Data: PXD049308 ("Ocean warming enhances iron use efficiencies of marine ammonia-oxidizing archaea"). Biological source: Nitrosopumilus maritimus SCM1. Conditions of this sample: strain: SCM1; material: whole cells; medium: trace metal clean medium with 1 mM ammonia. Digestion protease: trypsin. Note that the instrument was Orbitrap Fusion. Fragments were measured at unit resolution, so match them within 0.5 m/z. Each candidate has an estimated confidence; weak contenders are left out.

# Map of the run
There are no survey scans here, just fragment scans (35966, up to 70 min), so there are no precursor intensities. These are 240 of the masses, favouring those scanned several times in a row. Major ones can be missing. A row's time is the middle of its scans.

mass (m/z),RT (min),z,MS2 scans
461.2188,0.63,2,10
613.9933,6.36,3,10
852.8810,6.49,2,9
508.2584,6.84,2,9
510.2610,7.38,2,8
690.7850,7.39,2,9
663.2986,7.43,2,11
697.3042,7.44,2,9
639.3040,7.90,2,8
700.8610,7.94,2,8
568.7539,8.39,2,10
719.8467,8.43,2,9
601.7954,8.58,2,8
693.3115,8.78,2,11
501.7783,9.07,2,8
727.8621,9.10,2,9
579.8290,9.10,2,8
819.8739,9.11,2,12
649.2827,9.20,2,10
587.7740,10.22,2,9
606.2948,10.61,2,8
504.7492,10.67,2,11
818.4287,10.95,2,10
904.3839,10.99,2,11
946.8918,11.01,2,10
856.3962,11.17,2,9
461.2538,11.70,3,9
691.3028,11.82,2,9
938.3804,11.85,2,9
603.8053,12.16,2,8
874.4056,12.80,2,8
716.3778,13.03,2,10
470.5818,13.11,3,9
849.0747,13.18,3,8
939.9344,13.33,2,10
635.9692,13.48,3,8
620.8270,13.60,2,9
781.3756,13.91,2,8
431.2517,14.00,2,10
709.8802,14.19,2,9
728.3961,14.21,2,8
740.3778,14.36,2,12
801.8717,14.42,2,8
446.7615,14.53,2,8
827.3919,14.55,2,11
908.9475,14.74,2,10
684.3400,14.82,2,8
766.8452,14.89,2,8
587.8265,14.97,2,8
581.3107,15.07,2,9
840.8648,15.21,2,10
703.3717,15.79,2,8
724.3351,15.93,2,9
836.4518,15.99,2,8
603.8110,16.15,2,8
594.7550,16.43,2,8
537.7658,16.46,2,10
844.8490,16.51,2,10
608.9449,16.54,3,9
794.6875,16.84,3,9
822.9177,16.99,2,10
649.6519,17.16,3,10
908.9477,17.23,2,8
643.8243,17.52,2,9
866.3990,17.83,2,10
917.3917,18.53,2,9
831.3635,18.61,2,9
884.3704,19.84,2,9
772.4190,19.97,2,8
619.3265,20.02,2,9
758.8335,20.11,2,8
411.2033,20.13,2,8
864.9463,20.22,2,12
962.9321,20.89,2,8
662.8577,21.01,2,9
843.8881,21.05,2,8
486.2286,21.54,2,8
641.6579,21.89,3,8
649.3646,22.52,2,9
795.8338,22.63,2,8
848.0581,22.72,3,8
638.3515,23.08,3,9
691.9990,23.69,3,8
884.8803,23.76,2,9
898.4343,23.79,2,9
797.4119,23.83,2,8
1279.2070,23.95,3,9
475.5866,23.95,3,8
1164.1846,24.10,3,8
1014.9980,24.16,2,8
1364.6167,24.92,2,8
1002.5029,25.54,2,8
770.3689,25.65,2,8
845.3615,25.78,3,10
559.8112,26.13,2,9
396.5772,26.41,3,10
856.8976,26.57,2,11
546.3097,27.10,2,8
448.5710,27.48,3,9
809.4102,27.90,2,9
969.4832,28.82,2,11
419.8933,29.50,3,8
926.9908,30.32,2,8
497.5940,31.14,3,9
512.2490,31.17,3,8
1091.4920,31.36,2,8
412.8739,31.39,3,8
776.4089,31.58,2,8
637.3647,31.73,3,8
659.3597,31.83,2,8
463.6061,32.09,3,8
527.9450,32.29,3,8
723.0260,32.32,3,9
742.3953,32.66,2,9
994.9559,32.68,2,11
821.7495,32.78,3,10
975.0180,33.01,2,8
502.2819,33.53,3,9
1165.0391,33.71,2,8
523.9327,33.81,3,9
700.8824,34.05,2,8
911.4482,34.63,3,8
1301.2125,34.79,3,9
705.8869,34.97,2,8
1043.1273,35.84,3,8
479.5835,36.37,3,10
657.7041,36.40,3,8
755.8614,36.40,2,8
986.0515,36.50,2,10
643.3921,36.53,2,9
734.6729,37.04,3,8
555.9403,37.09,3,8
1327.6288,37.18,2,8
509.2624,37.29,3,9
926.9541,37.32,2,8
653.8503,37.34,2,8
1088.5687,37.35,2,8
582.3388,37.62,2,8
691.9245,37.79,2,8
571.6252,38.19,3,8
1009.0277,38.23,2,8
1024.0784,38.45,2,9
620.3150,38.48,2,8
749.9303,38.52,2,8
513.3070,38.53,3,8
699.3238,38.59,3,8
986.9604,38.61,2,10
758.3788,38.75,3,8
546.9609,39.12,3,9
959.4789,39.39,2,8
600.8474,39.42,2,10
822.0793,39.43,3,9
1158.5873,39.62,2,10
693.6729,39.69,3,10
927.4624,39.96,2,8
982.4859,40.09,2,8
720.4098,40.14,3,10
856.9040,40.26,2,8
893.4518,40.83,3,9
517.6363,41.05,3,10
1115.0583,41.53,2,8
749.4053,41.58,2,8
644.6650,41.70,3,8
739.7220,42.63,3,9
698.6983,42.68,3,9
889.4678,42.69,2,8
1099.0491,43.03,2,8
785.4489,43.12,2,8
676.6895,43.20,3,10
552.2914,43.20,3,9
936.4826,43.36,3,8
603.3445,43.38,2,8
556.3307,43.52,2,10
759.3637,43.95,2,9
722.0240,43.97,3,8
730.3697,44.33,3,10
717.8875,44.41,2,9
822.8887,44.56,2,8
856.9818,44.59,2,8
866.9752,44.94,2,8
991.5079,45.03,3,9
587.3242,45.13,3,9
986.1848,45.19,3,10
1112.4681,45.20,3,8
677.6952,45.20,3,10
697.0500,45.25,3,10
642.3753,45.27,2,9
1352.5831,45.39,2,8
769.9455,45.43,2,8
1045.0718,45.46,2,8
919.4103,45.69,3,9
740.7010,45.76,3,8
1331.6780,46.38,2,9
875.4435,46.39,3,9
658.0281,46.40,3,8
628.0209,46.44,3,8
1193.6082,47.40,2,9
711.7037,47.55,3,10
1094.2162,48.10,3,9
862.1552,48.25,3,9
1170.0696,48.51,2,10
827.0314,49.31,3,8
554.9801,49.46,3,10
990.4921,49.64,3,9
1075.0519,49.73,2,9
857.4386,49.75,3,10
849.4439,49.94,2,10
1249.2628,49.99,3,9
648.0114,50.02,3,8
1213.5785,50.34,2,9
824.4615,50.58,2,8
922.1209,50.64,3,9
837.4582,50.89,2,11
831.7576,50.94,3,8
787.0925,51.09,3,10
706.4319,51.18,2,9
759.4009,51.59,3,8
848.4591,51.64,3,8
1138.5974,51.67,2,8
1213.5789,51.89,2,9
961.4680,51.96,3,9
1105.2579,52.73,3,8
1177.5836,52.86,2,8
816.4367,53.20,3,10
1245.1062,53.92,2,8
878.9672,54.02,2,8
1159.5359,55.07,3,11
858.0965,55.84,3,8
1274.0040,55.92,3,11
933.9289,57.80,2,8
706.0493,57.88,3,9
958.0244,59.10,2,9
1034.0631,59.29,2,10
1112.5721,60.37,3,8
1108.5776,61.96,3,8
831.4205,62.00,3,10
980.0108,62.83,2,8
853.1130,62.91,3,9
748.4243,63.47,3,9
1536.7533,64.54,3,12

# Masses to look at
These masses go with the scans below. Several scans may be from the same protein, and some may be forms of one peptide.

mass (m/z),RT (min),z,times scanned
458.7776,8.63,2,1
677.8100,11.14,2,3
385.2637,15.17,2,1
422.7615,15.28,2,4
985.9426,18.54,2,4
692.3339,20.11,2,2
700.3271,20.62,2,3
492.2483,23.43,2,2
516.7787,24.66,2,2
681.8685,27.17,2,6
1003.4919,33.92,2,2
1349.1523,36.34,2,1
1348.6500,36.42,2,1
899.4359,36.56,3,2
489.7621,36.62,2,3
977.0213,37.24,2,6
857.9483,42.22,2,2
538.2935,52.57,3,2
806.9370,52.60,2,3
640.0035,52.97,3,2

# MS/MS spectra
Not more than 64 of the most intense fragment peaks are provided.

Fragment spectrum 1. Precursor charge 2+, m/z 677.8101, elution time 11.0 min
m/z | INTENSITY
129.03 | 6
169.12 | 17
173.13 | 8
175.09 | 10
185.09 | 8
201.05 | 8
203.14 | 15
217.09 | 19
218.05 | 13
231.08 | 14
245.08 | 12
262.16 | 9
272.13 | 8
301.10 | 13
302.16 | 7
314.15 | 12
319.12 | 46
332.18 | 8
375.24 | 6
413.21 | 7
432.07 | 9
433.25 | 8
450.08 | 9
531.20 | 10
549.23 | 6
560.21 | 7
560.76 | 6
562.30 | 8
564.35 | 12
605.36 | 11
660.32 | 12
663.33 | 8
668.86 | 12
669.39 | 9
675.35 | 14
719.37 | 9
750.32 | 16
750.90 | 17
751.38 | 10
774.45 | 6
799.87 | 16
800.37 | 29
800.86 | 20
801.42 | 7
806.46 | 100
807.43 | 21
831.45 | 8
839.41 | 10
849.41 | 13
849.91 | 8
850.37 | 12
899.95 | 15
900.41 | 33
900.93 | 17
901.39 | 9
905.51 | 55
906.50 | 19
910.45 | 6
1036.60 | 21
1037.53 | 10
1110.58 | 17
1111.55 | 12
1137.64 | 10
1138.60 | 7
Peak labels:
* 175.09 = y1
* 262.16 = y2
* 375.24 = y3
* 605.36 = y5
* 719.37 = y6
* 806.46 = y7
* 905.51 = y8
* 1036.60 = y9
* 1137.64 = y10
* 218.05 = b2
* 319.12 = b3
* 450.08 = b4
* 549.23 = b5
* 750.32 = b7
* 560.21 = y10-H2O++
* 301.10 = b3-H2O
* 531.20 = b5-H2O
* 668.86 = parent-H2O++
* 807.43 = y7 isotope
* 906.50 = y8 isotope
* 1037.53 = y9 isotope
* 1138.60 = y10 isotope
Ranking:
* C[Carbamidomethyl]GTMVSNTELSR [firm]

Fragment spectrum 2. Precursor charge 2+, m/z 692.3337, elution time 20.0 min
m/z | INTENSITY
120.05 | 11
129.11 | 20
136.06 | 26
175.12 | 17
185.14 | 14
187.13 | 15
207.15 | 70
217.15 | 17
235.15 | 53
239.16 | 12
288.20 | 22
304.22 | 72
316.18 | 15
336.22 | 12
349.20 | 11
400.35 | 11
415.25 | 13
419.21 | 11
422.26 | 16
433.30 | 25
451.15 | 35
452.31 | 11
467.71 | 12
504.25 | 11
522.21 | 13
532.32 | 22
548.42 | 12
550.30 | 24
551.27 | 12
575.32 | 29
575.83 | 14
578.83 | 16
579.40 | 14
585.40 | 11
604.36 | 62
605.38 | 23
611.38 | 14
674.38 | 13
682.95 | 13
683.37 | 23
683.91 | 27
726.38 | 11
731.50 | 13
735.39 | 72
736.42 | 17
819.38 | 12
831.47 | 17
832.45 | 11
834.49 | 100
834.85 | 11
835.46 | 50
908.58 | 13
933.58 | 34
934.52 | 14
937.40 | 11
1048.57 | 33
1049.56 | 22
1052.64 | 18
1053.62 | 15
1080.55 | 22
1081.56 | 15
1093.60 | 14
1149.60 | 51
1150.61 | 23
Peak labels:
* 175.12 = y1
* 304.22 = y2
* 419.21 = y3
* 604.36 = y5
* 735.39 = y6
* 834.49 = y7
* 933.58 = y8
* 1048.57 = y9
* 1149.60 = y10
* 575.32 = y10++
* 235.15 = b2
* 336.22 = b3
* 451.15 = b4
* 550.30 = b5
* 1080.55 = b10
* 217.15 = b2-H2O
* 433.30 = b4-H2O
* 532.32 = b5-H2O
* 819.38 = b8-H2O
* 207.15 = a2
* 522.21 = a5
* 683.37 = parent-H2O++
* 120.05 = imm F
* 452.31 = b4 isotope
* 551.27 = b5 isotope
* 605.38 = y5 isotope
* 736.42 = y6 isotope
* 934.52 = y8 isotope
* 1049.56 = y9 isotope
* 1081.56 = b10 isotope
* 1150.61 = y10 isotope
Ranking:
* SFTDVVMGKDER [firm]

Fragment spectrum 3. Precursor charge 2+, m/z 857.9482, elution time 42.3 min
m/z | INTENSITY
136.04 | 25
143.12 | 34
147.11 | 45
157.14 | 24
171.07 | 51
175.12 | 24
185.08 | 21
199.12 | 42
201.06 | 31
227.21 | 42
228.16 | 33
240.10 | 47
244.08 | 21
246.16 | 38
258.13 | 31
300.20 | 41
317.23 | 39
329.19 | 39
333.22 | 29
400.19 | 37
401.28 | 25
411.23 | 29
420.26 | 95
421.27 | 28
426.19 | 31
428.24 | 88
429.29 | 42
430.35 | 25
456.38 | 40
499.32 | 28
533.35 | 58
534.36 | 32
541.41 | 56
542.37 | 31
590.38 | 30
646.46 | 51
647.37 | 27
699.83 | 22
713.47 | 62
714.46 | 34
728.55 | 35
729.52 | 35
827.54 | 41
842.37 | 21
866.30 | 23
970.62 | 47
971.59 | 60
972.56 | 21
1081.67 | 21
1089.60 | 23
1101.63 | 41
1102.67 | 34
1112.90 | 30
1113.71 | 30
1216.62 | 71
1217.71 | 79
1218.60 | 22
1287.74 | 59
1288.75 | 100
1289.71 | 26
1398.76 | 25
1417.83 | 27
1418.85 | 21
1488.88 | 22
Peak labels:
* 147.11 = y1
* 333.22 = y2
* 420.26 = y3
* 533.35 = y4
* 646.46 = y5
* 970.62 = y8
* 1101.63 = y9
* 1216.62 = y10
* 1287.74 = y11
* 171.07 = b2
* 300.20 = b3
* 428.24 = b4
* 499.32 = b5
* 1398.76 = y12-NH3
* 411.23 = b4-NH3
* 842.37 = b8-NH3
* 143.12 = a2
* 421.27 = y3 isotope
* 647.37 = y5 isotope
* 1102.67 = y9 isotope
Ranking:
* VAEQADMNPLLLSWK [firm]

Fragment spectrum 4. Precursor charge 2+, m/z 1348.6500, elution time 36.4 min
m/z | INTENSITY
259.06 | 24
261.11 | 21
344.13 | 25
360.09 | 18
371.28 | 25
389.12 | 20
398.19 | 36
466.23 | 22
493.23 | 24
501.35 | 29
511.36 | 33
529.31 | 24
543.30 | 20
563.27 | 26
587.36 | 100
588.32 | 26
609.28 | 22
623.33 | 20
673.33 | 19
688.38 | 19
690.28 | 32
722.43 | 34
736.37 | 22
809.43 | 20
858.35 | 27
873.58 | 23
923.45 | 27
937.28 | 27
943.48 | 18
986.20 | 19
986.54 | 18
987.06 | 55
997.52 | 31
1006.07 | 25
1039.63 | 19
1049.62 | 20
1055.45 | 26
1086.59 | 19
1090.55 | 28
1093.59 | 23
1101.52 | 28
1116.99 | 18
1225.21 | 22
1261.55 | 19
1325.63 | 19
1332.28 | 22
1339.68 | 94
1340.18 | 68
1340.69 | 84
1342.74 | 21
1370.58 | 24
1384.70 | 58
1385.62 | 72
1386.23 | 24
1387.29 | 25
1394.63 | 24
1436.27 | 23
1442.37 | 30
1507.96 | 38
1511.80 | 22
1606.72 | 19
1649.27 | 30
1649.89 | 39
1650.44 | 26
Peak labels:
* 261.11 = y2
* 389.12 = y3
* 587.36 = y5
* 688.38 = y6
* 858.35 = y8
* 1090.55 = y10
* 722.43 = b5
* 1606.72 = b13
* 371.28 = y3-H2O
* 986.54 = b8-NH3
* 1339.68 = parent-H2O++
* 588.32 = y5 isotope
Ranking:
* EC[Carbamidomethyl]YIRPLAYYGYGTMGLTPTQNK [good]

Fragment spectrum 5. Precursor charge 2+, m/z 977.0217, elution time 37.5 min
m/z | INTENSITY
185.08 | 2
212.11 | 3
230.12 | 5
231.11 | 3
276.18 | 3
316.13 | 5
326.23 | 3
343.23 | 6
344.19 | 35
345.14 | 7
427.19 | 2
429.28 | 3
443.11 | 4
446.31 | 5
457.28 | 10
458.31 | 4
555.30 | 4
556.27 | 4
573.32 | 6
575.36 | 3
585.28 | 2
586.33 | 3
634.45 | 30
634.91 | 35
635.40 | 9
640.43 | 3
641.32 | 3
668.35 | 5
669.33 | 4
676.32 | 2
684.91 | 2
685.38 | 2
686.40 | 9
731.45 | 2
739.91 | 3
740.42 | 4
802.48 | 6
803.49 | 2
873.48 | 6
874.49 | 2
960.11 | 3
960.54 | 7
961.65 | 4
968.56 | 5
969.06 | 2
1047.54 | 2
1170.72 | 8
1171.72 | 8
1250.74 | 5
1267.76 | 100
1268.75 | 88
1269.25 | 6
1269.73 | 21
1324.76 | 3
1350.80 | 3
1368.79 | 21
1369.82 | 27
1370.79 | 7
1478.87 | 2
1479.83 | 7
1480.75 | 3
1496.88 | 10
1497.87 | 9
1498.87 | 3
Peak labels:
* 276.18 = y2
* 446.31 = y4
* 575.36 = y5
* 802.48 = y8
* 873.48 = y9
* 960.54 = y10
* 1170.72 = y12
* 1267.76 = y13
* 634.45 = y13++
* 1368.79 = y14
* 684.91 = y14++
* 1496.88 = y15
* 231.11 = b2
* 344.19 = b3
* 457.28 = b4
* 585.28 = b5
* 686.40 = b6
* 1250.74 = y13-NH3
* 1478.87 = y15-H2O
* 326.23 = b3-H2O
* 668.35 = b6-H2O
* 316.13 = a3
* 458.31 = b4 isotope
* 803.49 = y8 isotope
* 874.49 = y9 isotope
* 961.65 = y10 isotope
* 1268.75 = y13 isotope
* 1497.87 = y15 isotope
Ranking:
* DDIIQTPPLSAGGLEGITR [firm]

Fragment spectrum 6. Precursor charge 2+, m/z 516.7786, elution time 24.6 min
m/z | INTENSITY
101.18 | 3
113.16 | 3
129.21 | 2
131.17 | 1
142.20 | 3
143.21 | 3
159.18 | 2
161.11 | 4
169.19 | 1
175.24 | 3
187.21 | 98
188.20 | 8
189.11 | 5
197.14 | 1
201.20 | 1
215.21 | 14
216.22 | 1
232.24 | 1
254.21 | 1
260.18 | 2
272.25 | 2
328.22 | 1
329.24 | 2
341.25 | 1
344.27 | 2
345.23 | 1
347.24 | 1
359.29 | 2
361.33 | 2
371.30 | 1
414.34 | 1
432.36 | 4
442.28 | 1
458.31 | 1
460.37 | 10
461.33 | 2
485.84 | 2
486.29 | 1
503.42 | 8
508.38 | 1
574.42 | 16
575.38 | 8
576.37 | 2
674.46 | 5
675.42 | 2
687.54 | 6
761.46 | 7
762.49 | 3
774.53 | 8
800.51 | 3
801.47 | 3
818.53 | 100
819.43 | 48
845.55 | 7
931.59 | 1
Peak labels:
* 175.24 = y1
* 361.33 = y2
* 460.37 = y3
* 575.38 = y4
* 674.46 = y5
* 761.46 = y6
* 818.53 = y7
* 215.21 = b2
* 272.25 = b3
* 359.29 = b4
* 458.31 = b5
* 344.27 = y2-NH3
* 800.51 = y7-H2O
* 187.21 = a2
* 461.33 = y3 isotope
* 576.37 = y4 isotope
* 675.42 = y5 isotope
* 762.49 = y6 isotope
* 819.43 = y7 isotope
Ranking:
* TIGSVDVWR [firm]

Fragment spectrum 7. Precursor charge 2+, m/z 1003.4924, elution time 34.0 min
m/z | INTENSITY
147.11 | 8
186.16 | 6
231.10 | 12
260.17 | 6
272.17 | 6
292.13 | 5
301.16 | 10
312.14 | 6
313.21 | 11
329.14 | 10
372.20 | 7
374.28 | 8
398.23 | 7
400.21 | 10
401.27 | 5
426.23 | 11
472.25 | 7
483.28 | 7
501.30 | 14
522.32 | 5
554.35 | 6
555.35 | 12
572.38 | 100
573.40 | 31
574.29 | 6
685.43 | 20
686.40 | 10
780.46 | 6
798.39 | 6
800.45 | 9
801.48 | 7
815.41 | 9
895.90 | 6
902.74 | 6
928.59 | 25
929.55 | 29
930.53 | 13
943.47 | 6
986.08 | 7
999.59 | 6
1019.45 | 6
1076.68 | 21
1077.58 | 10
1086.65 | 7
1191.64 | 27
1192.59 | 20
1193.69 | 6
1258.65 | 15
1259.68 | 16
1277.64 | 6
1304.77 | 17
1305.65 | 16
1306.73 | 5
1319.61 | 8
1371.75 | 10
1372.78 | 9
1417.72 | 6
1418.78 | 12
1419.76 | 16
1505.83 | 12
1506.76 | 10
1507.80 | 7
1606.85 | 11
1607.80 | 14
Peak labels:
* 147.11 = y1
* 260.17 = y2
* 374.28 = y3
* 572.38 = y5
* 800.45 = y7
* 929.55 = y8
* 1076.68 = y9
* 1191.64 = y10
* 1304.77 = y11
* 1418.78 = y12
* 1505.83 = y13
* 1606.85 = y14
* 272.17 = b3
* 329.14 = b4
* 400.21 = b5
* 501.30 = b6
* 815.41 = b9
* 1077.58 = b11
* 554.35 = y5-H2O
* 555.35 = y5-NH3
* 312.14 = b4-NH3
* 483.28 = b6-H2O
* 798.39 = b9-NH3
* 1417.72 = b14-NH3
* 301.16 = a4
* 372.20 = a5
* 685.43 = y6 or b8-NH3
* 573.40 = y5 isotope
* 1192.59 = y10 isotope
* 1305.65 = y11 isotope
* 1506.76 = y13 isotope
Ranking:
* GDVGATSNLDFEDIPTNIK [firm]

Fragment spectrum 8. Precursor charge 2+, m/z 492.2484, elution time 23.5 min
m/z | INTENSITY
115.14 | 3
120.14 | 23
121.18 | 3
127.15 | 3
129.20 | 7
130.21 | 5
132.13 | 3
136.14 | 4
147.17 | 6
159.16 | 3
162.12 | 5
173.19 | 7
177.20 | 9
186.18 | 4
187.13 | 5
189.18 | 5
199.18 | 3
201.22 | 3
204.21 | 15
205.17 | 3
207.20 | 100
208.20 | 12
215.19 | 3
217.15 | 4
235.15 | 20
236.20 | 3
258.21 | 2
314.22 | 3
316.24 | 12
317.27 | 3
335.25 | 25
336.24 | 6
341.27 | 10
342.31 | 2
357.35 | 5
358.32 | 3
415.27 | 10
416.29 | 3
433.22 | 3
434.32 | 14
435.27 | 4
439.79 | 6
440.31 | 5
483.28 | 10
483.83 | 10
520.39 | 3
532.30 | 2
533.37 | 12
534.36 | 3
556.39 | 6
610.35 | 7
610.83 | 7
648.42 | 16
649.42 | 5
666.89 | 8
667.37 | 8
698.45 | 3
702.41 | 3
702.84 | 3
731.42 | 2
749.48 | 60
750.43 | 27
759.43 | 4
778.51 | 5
Against scan 2, this peptide measures about 400.17 Da lighter. Recurring here: scan 2's b2 and b3. Shifted by that mass: scan 2's y5 to 204.21 (y2 here), y6 to 335.25 (y3 here), y7 to 434.32 (y4 here), y8 to 533.37 (y5 here), y9 to 648.42 (y6 here).
Peak labels:
* 147.17 = y1
* 204.21 = y2
* 335.25 = y3
* 434.32 = y4
* 533.37 = y5
* 648.42 = y6
* 749.48 = y7
* 235.15 = b2
* 336.24 = b3
* 649.42 = b6
* 129.20 = y1-H2O
* 186.18 = y2-H2O
* 187.13 = y2-NH3
* 731.42 = y7-H2O
* 217.15 = b2-H2O
* 433.22 = b4-H2O
* 532.30 = b5-H2O
* 207.20 = a2
* 483.28 = parent-H2O++
* 120.14 = imm F
* 435.27 = y4 isotope
* 534.36 = y5 isotope
* 750.43 = y7 isotope
Ranking:
* SFTDVVMGK [firm]

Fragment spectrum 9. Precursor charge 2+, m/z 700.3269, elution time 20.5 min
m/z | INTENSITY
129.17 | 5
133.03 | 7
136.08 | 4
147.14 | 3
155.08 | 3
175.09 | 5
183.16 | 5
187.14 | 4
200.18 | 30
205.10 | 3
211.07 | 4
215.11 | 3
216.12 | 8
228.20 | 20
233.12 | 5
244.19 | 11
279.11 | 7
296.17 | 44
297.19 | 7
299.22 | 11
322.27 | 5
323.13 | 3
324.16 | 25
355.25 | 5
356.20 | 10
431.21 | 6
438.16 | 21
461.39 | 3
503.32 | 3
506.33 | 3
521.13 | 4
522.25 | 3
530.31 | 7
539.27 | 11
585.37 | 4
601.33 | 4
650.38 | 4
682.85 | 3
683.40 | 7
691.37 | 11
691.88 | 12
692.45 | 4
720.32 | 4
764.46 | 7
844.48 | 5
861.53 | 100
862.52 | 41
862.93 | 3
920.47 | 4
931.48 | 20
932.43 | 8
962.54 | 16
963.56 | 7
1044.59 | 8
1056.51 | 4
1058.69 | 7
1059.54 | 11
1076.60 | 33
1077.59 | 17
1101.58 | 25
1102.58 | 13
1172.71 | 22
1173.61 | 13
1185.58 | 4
Peak labels:
* 175.09 = y1
* 322.27 = y2
* 506.33 = y4
* 650.38 = y6
* 764.46 = y7
* 861.53 = y8
* 962.54 = y9
* 1076.60 = y10
* 324.16 = b2
* 438.16 = b3
* 539.27 = b4
* 844.48 = y8-NH3
* 1059.54 = y10-NH3
* 521.13 = b4-H2O
* 133.03 = a1
* 296.17 = a2
* 691.37 = parent-H2O++
* 136.08 = imm Y
* 862.52 = y8 isotope
* 963.56 = y9 isotope
* 1077.59 = y10 isotope
Ranking:
* C[Carbamidomethyl]YNTPNGSAIFR [firm]

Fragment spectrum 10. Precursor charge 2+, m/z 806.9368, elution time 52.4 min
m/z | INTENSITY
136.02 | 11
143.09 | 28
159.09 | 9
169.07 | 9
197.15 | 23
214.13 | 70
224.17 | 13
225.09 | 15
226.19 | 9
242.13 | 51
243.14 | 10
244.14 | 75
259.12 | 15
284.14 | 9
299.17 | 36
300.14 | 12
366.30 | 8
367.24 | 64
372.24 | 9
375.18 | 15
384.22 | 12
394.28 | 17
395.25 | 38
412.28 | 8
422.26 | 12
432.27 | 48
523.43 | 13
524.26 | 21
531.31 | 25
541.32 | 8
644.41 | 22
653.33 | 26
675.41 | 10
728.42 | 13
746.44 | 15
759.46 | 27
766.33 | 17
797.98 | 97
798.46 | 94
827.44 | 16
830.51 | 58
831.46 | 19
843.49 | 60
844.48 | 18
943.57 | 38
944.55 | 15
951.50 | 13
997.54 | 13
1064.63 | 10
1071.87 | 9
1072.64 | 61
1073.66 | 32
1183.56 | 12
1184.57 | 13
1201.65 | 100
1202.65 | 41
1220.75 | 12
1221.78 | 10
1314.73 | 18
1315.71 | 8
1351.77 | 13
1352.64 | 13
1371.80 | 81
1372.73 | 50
Peak labels:
* 244.14 = y2
* 375.18 = y3
* 432.27 = y4
* 531.31 = y5
* 644.41 = y6
* 759.46 = y7
* 830.51 = y8
* 943.57 = y9
* 1072.64 = y10
* 1201.65 = y11
* 1314.73 = y12
* 1371.80 = y13
* 242.13 = b2
* 299.17 = b3
* 412.28 = b4
* 541.32 = b5
* 224.17 = b2-H2O
* 225.09 = b2-NH3
* 394.28 = b4-H2O
* 395.25 = b4-NH3
* 523.43 = b5-H2O
* 524.26 = b5-NH3
* 653.33 = b6-NH3
* 951.50 = b9-H2O
* 1064.63 = b10-H2O
* 1220.75 = b12-H2O
* 1351.77 = b13-H2O
* 214.13 = a2
* 384.22 = a4
* 797.98 = parent-H2O++
* 831.46 = y8 isotope
* 944.55 = y9 isotope
* 1073.66 = y10 isotope
* 1202.65 = y11 isotope
* 1221.78 = b12-H2O isotope
* 1315.71 = y12 isotope
* 1352.64 = b13-H2O isotope
* 1372.73 = y13 isotope
Ranking:
* QLGIEELADLVGMPK [firm]

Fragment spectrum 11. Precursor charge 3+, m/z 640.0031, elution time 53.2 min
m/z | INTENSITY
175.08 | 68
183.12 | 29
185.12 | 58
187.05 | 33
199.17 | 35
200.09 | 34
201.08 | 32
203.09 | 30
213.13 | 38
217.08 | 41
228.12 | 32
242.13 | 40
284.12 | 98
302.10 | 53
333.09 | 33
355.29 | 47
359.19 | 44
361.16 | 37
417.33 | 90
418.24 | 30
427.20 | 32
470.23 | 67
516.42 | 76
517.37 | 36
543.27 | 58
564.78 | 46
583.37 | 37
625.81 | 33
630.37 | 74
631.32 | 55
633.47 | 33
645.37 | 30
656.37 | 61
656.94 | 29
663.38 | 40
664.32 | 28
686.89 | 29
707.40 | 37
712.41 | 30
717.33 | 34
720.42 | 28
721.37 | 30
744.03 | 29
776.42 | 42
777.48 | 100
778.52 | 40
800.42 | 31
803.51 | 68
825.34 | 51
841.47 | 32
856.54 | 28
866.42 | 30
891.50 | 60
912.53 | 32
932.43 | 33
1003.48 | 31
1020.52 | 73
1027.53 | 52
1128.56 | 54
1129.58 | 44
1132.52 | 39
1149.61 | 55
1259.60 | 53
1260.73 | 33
Peak labels:
* 175.08 = y1
* 417.33 = y3
* 516.42 = y4
* 663.38 = y5
* 720.42 = y6
* 777.48 = y7
* 891.50 = y8
* 1020.52 = y9
* 1149.61 = y10
* 203.09 = b2
* 302.10 = b3
* 543.27 = b5
* 656.37 = b6
* 1027.53 = b9
* 645.37 = y5-H2O
* 185.12 = b2-H2O
* 284.12 = b3-H2O
* 418.24 = y3 isotope
* 778.52 = y7 isotope
Ranking:
* DSVIQIIEENGGFVIER [firm]

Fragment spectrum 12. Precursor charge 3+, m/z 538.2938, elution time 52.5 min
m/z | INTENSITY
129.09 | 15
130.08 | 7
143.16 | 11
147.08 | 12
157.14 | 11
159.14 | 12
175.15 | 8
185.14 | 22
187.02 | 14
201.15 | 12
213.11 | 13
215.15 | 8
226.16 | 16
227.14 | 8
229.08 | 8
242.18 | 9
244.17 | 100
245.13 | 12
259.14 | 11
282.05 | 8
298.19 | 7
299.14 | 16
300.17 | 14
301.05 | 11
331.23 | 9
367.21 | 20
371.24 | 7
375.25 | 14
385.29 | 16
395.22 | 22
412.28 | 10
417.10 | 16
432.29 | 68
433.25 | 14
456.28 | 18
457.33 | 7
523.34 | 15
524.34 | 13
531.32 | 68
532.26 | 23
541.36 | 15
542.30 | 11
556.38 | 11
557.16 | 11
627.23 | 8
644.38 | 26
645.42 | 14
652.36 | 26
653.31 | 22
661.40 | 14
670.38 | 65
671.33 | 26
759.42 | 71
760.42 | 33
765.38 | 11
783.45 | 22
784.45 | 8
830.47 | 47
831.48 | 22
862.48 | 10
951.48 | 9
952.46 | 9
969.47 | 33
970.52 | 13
Same neutral mass as scan 10, at another charge and at about the same time. Recurring here: that scan's b5, y2, y3, y4, y5, y6, y7 and y8.
Peak labels:
* 147.08 = y1
* 244.17 = y2
* 375.25 = y3
* 432.29 = y4
* 531.32 = y5
* 644.38 = y6
* 759.42 = y7
* 830.47 = y8
* 242.18 = b2
* 299.14 = b3
* 412.28 = b4
* 541.36 = b5
* 670.38 = b6
* 783.45 = b7
* 969.47 = b9
* 129.09 = y1-H2O
* 226.16 = y2-H2O
* 627.23 = y6-NH3
* 371.24 = y7-H2O++
* 282.05 = b3-NH3
* 395.22 = b4-NH3
* 523.34 = b5-H2O
* 652.36 = b6-H2O
* 951.48 = b9-H2O
* 433.25 = y4 isotope
* 532.26 = y5 isotope
* 645.42 = y6 isotope
* 671.33 = b6 isotope
* 760.42 = y7 isotope
* 784.45 = b7 isotope
* 831.48 = y8 isotope
* 970.52 = b9 isotope
Ranking:
* QLGIEELADLVGMPK [firm]

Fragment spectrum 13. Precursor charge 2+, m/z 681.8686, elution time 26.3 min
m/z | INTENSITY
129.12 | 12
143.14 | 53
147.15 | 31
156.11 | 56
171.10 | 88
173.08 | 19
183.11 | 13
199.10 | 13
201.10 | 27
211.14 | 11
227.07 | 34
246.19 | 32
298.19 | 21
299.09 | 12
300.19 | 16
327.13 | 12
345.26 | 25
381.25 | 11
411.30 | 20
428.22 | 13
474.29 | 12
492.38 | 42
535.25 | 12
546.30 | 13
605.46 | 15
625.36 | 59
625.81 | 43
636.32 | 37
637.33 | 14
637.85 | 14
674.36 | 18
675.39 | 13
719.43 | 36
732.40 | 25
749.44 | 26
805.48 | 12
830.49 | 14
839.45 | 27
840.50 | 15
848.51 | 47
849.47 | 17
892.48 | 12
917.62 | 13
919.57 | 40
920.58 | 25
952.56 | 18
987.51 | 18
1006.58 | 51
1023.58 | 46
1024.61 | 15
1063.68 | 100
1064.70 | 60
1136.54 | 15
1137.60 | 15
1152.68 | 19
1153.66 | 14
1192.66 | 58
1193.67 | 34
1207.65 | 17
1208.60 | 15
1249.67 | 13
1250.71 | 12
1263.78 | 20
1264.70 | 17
Peak labels:
* 147.15 = y1
* 246.19 = y2
* 345.26 = y3
* 492.38 = y4
* 605.46 = y5
* 719.43 = y6
* 848.51 = y7
* 919.57 = y8
* 1006.58 = y9
* 1063.68 = y10
* 1192.66 = y11
* 1263.78 = y12
* 171.10 = b2
* 300.19 = b3
* 129.12 = y1-H2O
* 474.29 = y4-H2O
* 830.49 = y7-H2O
* 143.14 = a2
* 849.47 = y7 isotope
* 920.58 = y8 isotope
* 1064.70 = y10 isotope
* 1193.67 = y11 isotope
* 1264.70 = y12 isotope
Ranking:
* VAEGSAENIFVVK [firm]

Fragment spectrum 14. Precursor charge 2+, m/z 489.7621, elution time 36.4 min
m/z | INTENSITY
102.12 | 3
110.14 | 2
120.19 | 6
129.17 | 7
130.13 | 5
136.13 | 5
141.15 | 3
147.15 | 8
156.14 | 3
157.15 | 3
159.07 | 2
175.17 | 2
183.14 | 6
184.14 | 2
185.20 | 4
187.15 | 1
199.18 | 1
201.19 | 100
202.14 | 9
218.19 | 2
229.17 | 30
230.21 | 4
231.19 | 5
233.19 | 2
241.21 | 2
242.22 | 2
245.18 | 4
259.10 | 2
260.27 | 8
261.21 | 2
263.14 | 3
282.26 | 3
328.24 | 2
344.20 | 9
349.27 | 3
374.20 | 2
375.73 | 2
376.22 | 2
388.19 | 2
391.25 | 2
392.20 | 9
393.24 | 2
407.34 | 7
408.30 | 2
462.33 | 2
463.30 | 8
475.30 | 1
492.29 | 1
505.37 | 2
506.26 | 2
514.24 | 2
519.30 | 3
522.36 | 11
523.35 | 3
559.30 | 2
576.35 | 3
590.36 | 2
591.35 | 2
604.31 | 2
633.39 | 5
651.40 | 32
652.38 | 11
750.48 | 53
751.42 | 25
Peak labels:
* 147.15 = y1
* 260.27 = y2
* 407.34 = y3
* 522.36 = y4
* 651.40 = y5
* 750.48 = y6
* 229.17 = b2
* 328.24 = b3
* 129.17 = y1-H2O
* 505.37 = y4-NH3
* 633.39 = y5-H2O
* 201.19 = a2
* 120.19 = imm F
* 408.30 = y3 isotope
* 523.35 = y4 isotope
* 652.38 = y5 isotope
* 751.42 = y6 isotope
Ranking:
* DLVEDFIK [firm]

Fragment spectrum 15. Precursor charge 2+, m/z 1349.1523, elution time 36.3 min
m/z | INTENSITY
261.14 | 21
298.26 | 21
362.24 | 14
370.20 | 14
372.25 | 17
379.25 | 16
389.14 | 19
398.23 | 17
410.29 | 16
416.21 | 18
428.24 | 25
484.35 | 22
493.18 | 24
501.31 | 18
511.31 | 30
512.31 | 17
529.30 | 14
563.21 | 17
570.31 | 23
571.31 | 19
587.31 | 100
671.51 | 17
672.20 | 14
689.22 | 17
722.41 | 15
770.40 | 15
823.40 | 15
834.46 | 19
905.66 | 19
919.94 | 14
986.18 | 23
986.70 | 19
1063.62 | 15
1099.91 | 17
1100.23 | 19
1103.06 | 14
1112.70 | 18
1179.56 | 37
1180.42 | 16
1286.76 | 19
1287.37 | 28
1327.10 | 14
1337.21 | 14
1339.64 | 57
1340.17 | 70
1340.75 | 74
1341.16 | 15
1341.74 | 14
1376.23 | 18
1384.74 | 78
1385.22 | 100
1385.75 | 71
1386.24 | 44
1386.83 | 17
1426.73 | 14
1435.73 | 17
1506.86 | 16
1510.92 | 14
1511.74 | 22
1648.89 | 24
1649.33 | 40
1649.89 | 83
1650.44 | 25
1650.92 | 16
Peak labels:
* 261.14 = y2
* 389.14 = y3
* 587.31 = y5
* 722.41 = b5
* 919.94 = b15++
* 570.31 = y5-NH3
* 1339.64 = parent-H2O++
Ranking:
* EC[Carbamidomethyl]YIRPLAYYGYGTMGLTPTQNK selected as M+1 [tentative]
* GLEGAYMYEPDHTQIRGMMKTLR [speculative]

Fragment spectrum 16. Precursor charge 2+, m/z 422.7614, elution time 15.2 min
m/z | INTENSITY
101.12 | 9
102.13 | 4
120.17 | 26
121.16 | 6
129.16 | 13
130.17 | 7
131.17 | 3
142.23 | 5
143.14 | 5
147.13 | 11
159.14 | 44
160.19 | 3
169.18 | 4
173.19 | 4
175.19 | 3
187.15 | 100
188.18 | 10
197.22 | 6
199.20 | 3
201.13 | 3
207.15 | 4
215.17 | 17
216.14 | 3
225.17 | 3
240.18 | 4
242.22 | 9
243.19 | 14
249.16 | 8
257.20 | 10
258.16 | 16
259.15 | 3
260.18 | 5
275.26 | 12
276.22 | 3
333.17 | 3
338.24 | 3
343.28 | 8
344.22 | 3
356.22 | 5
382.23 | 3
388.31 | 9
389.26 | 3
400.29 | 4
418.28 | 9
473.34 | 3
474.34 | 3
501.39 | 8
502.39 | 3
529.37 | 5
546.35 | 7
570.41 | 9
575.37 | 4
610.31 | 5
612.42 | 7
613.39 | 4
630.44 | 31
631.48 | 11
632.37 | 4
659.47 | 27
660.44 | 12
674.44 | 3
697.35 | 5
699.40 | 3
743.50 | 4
Peak labels:
* 147.13 = y1
* 260.18 = y2
* 388.31 = y3
* 630.44 = y5
* 215.17 = b2
* 129.16 = y1-H2O
* 242.22 = y2-H2O
* 243.19 = y2-NH3
* 612.42 = y5-H2O
* 197.22 = b2-H2O
* 187.15 = a2
* 389.26 = y3 isotope
* 631.48 = y5 isotope
Ranking:
* LTLEQLK [tentative]
* DVEKIIK [speculative]
* DVLKEIK [speculative]

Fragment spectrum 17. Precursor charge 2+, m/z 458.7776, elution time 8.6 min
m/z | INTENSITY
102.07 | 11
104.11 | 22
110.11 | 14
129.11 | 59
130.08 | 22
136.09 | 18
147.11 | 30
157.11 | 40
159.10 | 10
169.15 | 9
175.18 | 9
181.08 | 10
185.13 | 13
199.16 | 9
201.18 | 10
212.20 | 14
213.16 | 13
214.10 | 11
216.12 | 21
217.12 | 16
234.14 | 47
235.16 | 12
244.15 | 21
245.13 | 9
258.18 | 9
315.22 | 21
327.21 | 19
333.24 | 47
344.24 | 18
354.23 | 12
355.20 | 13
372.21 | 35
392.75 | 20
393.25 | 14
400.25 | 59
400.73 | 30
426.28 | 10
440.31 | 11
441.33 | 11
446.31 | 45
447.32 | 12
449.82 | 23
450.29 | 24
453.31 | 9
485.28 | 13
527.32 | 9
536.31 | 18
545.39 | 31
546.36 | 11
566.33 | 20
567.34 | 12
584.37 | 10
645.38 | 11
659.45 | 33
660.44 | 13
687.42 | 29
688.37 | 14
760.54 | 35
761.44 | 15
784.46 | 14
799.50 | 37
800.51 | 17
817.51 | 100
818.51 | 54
Peak labels:
* 147.11 = y1
* 234.14 = y2
* 333.24 = y3
* 446.31 = y4
* 545.39 = y5
* 659.45 = y6
* 760.54 = y7
* 817.51 = y8
* 157.11 = b2
* 258.18 = b3
* 372.21 = b4
* 584.37 = b6
* 216.12 = y2-H2O
* 315.22 = y3-H2O
* 354.23 = b4-H2O
* 355.20 = b4-NH3
* 453.31 = b5-H2O
* 566.33 = b6-H2O
* 129.11 = a2
* 449.82 = parent-H2O++
* 447.32 = y4 isotope
* 546.36 = y5 isotope
* 660.44 = y6 isotope
* 761.44 = y7 isotope
* 818.51 = y8 isotope
Ranking:
* VGTNVIVSK [firm]

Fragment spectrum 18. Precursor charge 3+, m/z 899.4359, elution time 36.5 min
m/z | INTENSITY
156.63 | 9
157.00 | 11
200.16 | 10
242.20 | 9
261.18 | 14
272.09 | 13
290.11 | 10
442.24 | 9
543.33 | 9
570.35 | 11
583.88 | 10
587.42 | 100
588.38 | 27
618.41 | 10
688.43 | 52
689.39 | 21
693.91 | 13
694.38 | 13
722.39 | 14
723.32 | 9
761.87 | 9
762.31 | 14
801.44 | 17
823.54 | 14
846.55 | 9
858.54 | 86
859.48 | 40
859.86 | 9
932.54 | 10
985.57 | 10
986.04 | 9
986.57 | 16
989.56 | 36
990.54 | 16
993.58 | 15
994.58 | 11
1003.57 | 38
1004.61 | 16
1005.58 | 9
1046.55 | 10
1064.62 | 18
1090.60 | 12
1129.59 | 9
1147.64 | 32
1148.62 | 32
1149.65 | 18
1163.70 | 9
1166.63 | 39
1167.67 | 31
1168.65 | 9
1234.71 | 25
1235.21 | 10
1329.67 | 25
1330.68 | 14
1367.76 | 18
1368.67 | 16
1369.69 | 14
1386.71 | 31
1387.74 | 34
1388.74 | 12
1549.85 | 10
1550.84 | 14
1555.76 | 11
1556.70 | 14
The same neutral mass as scan 4, in a different charge state and at about the same time. Shared peaks include scan 4's b5, y2, y5, y6, y8 and y10.
Peak labels:
* 261.18 = y2
* 587.42 = y5
* 688.43 = y6
* 858.54 = y8
* 989.56 = y9
* 1090.60 = y10
* 1147.64 = y11
* 1367.76 = y13
* 290.11 = b2
* 722.39 = b5
* 932.54 = b7
* 1003.57 = b8
* 1166.63 = b9
* 583.88 = b9++
* 1329.67 = b10
* 1386.71 = b11
* 693.91 = b11++
* 1549.85 = b12
* 570.35 = y5-NH3
* 1129.59 = y11-H2O
* 272.09 = b2-H2O
* 985.57 = b8-H2O
* 986.57 = b8-NH3
* 1046.55 = b18-H2O++
* 801.44 = y7 or b6-H2O
* 588.38 = y5 isotope
* 689.39 = y6 isotope
* 859.48 = y8 isotope
* 990.54 = y9 isotope
* 1004.61 = b8 isotope
* 1167.67 = b9 isotope
* 1330.68 = b10 isotope
* 1368.67 = y13 isotope
* 1387.74 = b11 isotope
Ranking:
* EC[Carbamidomethyl]YIRPLAYYGYGTMGLTPTQNK [firm]

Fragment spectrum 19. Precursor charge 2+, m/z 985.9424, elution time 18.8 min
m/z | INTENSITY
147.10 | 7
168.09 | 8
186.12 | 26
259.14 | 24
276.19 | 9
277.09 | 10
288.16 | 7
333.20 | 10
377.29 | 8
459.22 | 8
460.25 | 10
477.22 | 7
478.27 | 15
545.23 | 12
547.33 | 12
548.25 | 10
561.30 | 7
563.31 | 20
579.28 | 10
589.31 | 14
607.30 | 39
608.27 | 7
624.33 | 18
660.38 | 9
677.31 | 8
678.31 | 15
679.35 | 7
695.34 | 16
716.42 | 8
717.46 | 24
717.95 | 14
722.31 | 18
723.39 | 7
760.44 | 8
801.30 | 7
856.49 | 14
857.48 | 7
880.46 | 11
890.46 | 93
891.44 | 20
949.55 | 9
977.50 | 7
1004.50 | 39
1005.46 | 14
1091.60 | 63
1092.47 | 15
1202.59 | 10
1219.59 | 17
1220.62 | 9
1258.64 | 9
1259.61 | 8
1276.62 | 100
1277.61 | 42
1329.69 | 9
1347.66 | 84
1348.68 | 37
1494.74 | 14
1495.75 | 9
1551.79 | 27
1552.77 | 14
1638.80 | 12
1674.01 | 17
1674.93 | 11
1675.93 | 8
Peak labels:
* 147.10 = y1
* 276.19 = y2
* 377.29 = y3
* 478.27 = y4
* 607.30 = y5
* 722.31 = y6
* 890.46 = y8
* 1004.50 = y9
* 1091.60 = y10
* 1219.59 = y11
* 1276.62 = y12
* 1347.66 = y13
* 1494.74 = y14
* 1551.79 = y15
* 1638.80 = y16
* 186.12 = b2
* 333.20 = b3
* 477.22 = b5
* 624.33 = b6
* 695.34 = b7
* 880.46 = b9
* 259.14 = y2-NH3
* 589.31 = y5-H2O
* 1202.59 = y11-NH3
* 1258.64 = y12-H2O
* 1329.69 = y13-H2O
* 168.09 = b2-H2O
* 459.22 = b5-H2O
* 677.31 = b7-H2O
* 678.31 = b7-NH3
* 949.55 = b10-H2O
* 460.25 = b5-NH3 or y4-H2O
* 608.27 = y5 isotope
* 679.35 = b7-NH3 isotope
* 723.39 = y6 isotope
* 891.44 = y8 isotope
* 1005.46 = y9 isotope
* 1092.47 = y10 isotope
* 1220.62 = y11 isotope
* 1277.61 = y12 isotope
* 1348.68 = y13 isotope
* 1495.75 = y14 isotope
* 1552.77 = y15 isotope
Ranking:
* ANFSGFAGQSNPADETTEK [firm]

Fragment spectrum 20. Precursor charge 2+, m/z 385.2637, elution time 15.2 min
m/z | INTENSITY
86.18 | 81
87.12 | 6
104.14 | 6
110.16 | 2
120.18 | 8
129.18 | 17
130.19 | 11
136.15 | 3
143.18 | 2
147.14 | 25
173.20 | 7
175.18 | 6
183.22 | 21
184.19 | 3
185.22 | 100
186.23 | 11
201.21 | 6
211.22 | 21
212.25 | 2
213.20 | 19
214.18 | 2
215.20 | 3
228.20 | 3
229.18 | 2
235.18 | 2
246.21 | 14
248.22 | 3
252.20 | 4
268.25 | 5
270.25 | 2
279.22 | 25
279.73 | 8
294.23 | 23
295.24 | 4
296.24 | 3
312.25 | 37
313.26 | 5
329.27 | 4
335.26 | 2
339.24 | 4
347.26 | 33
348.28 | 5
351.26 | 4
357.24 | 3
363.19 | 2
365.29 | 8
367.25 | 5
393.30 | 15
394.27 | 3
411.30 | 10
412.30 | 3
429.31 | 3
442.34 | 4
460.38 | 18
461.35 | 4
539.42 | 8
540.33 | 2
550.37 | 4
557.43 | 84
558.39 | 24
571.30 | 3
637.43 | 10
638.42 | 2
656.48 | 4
Peak labels:
* 147.14 = y1
* 246.21 = y2
* 347.26 = y3
* 460.38 = y4
* 557.43 = y5
* 279.22 = y5++
* 656.48 = y6
* 213.20 = b2
* 129.18 = y1-H2O
* 228.20 = y2-H2O
* 442.34 = y4-H2O
* 539.42 = y5-H2O
* 185.22 = a2
* 461.35 = y4 isotope
* 558.39 = y5 isotope
Ranking:
* IVPLTVK [firm]

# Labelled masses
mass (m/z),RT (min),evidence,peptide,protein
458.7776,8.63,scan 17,VGTNVIVSK,Uncharacterized protein (A9A495)
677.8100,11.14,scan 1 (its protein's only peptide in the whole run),C[Carbamidomethyl]GTMVSNTELSR,rpo12 (rests on one peptide)
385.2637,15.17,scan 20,IVPLTVK,Uncharacterized protein (A9A3N7)
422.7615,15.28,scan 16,LTLEQLK (only a guess),"Uncharacterized protein (A9A402), if the peptide is right"
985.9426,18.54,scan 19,ANFSGFAGQSNPADETTEK,Uncharacterized protein (A9A495)
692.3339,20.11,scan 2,SFTDVVMGKDER,ilvE
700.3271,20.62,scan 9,C[Carbamidomethyl]YNTPNGSAIFR,ilvE
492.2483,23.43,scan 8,SFTDVVMGK,ilvE
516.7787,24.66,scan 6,TIGSVDVWR,Uncharacterized protein (A9A3N7)
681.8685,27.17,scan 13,VAEGSAENIFVVK,ilvE
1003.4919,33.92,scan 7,GDVGATSNLDFEDIPTNIK,ABC-type phosphate/phosphonate transport system periplasmic component-like protein (A9A318)
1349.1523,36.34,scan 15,EC[Carbamidomethyl]YIRPLAYYGYGTMGLTPTQNK selected as M+1 (only a guess),"ilvE, if the peptide is right"
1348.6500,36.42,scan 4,EC[Carbamidomethyl]YIRPLAYYGYGTMGLTPTQNK,ilvE
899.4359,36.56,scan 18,EC[Carbamidomethyl]YIRPLAYYGYGTMGLTPTQNK,ilvE
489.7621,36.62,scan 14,DLVEDFIK,Uncharacterized protein (A9A495)
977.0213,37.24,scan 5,DDIIQTPPLSAGGLEGITR,ilvE
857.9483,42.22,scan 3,VAEQADMNPLLLSWK,ABC-type phosphate/phosphonate transport system periplasmic component-like protein (A9A318)
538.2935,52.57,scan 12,QLGIEELADLVGMPK,Uncharacterized protein (A9A3N7)
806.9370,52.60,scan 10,QLGIEELADLVGMPK,Uncharacterized protein (A9A3N7)
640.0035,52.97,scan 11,DSVIQIIEENGGFVIER,ilvE

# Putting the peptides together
- Scans 2, 4, 5, 8, 9, 11, 13 and 18: 7 peptides of Branched-chain-amino-acid aminotransferase (ilvE, A9A1W7). These scans cover residues 40-51, 92-114, 189-237 and 285-296 of its 304 residues. Scan 15 may belong here too.
- Scans 3 and 7: 2 peptides of ABC-type phosphate/phosphonate transport system periplasmic component-like protein (Nmar_0250, A9A318). These scans cover residues 122-136 and 216-234 of its 309 residues.
- Scans 6, 10, 12 and 20: 3 peptides of Uncharacterized protein (Nmar_1403, A9A3N7). These scans cover residues 26-34, 47-61 and 102-108 of its 132 residues.
- Scans 14, 17 and 19: 3 peptides of Uncharacterized protein (Nmar_0688, A9A495). These scans cover residues 10-17, 43-51 and 148-166 of its 170 residues.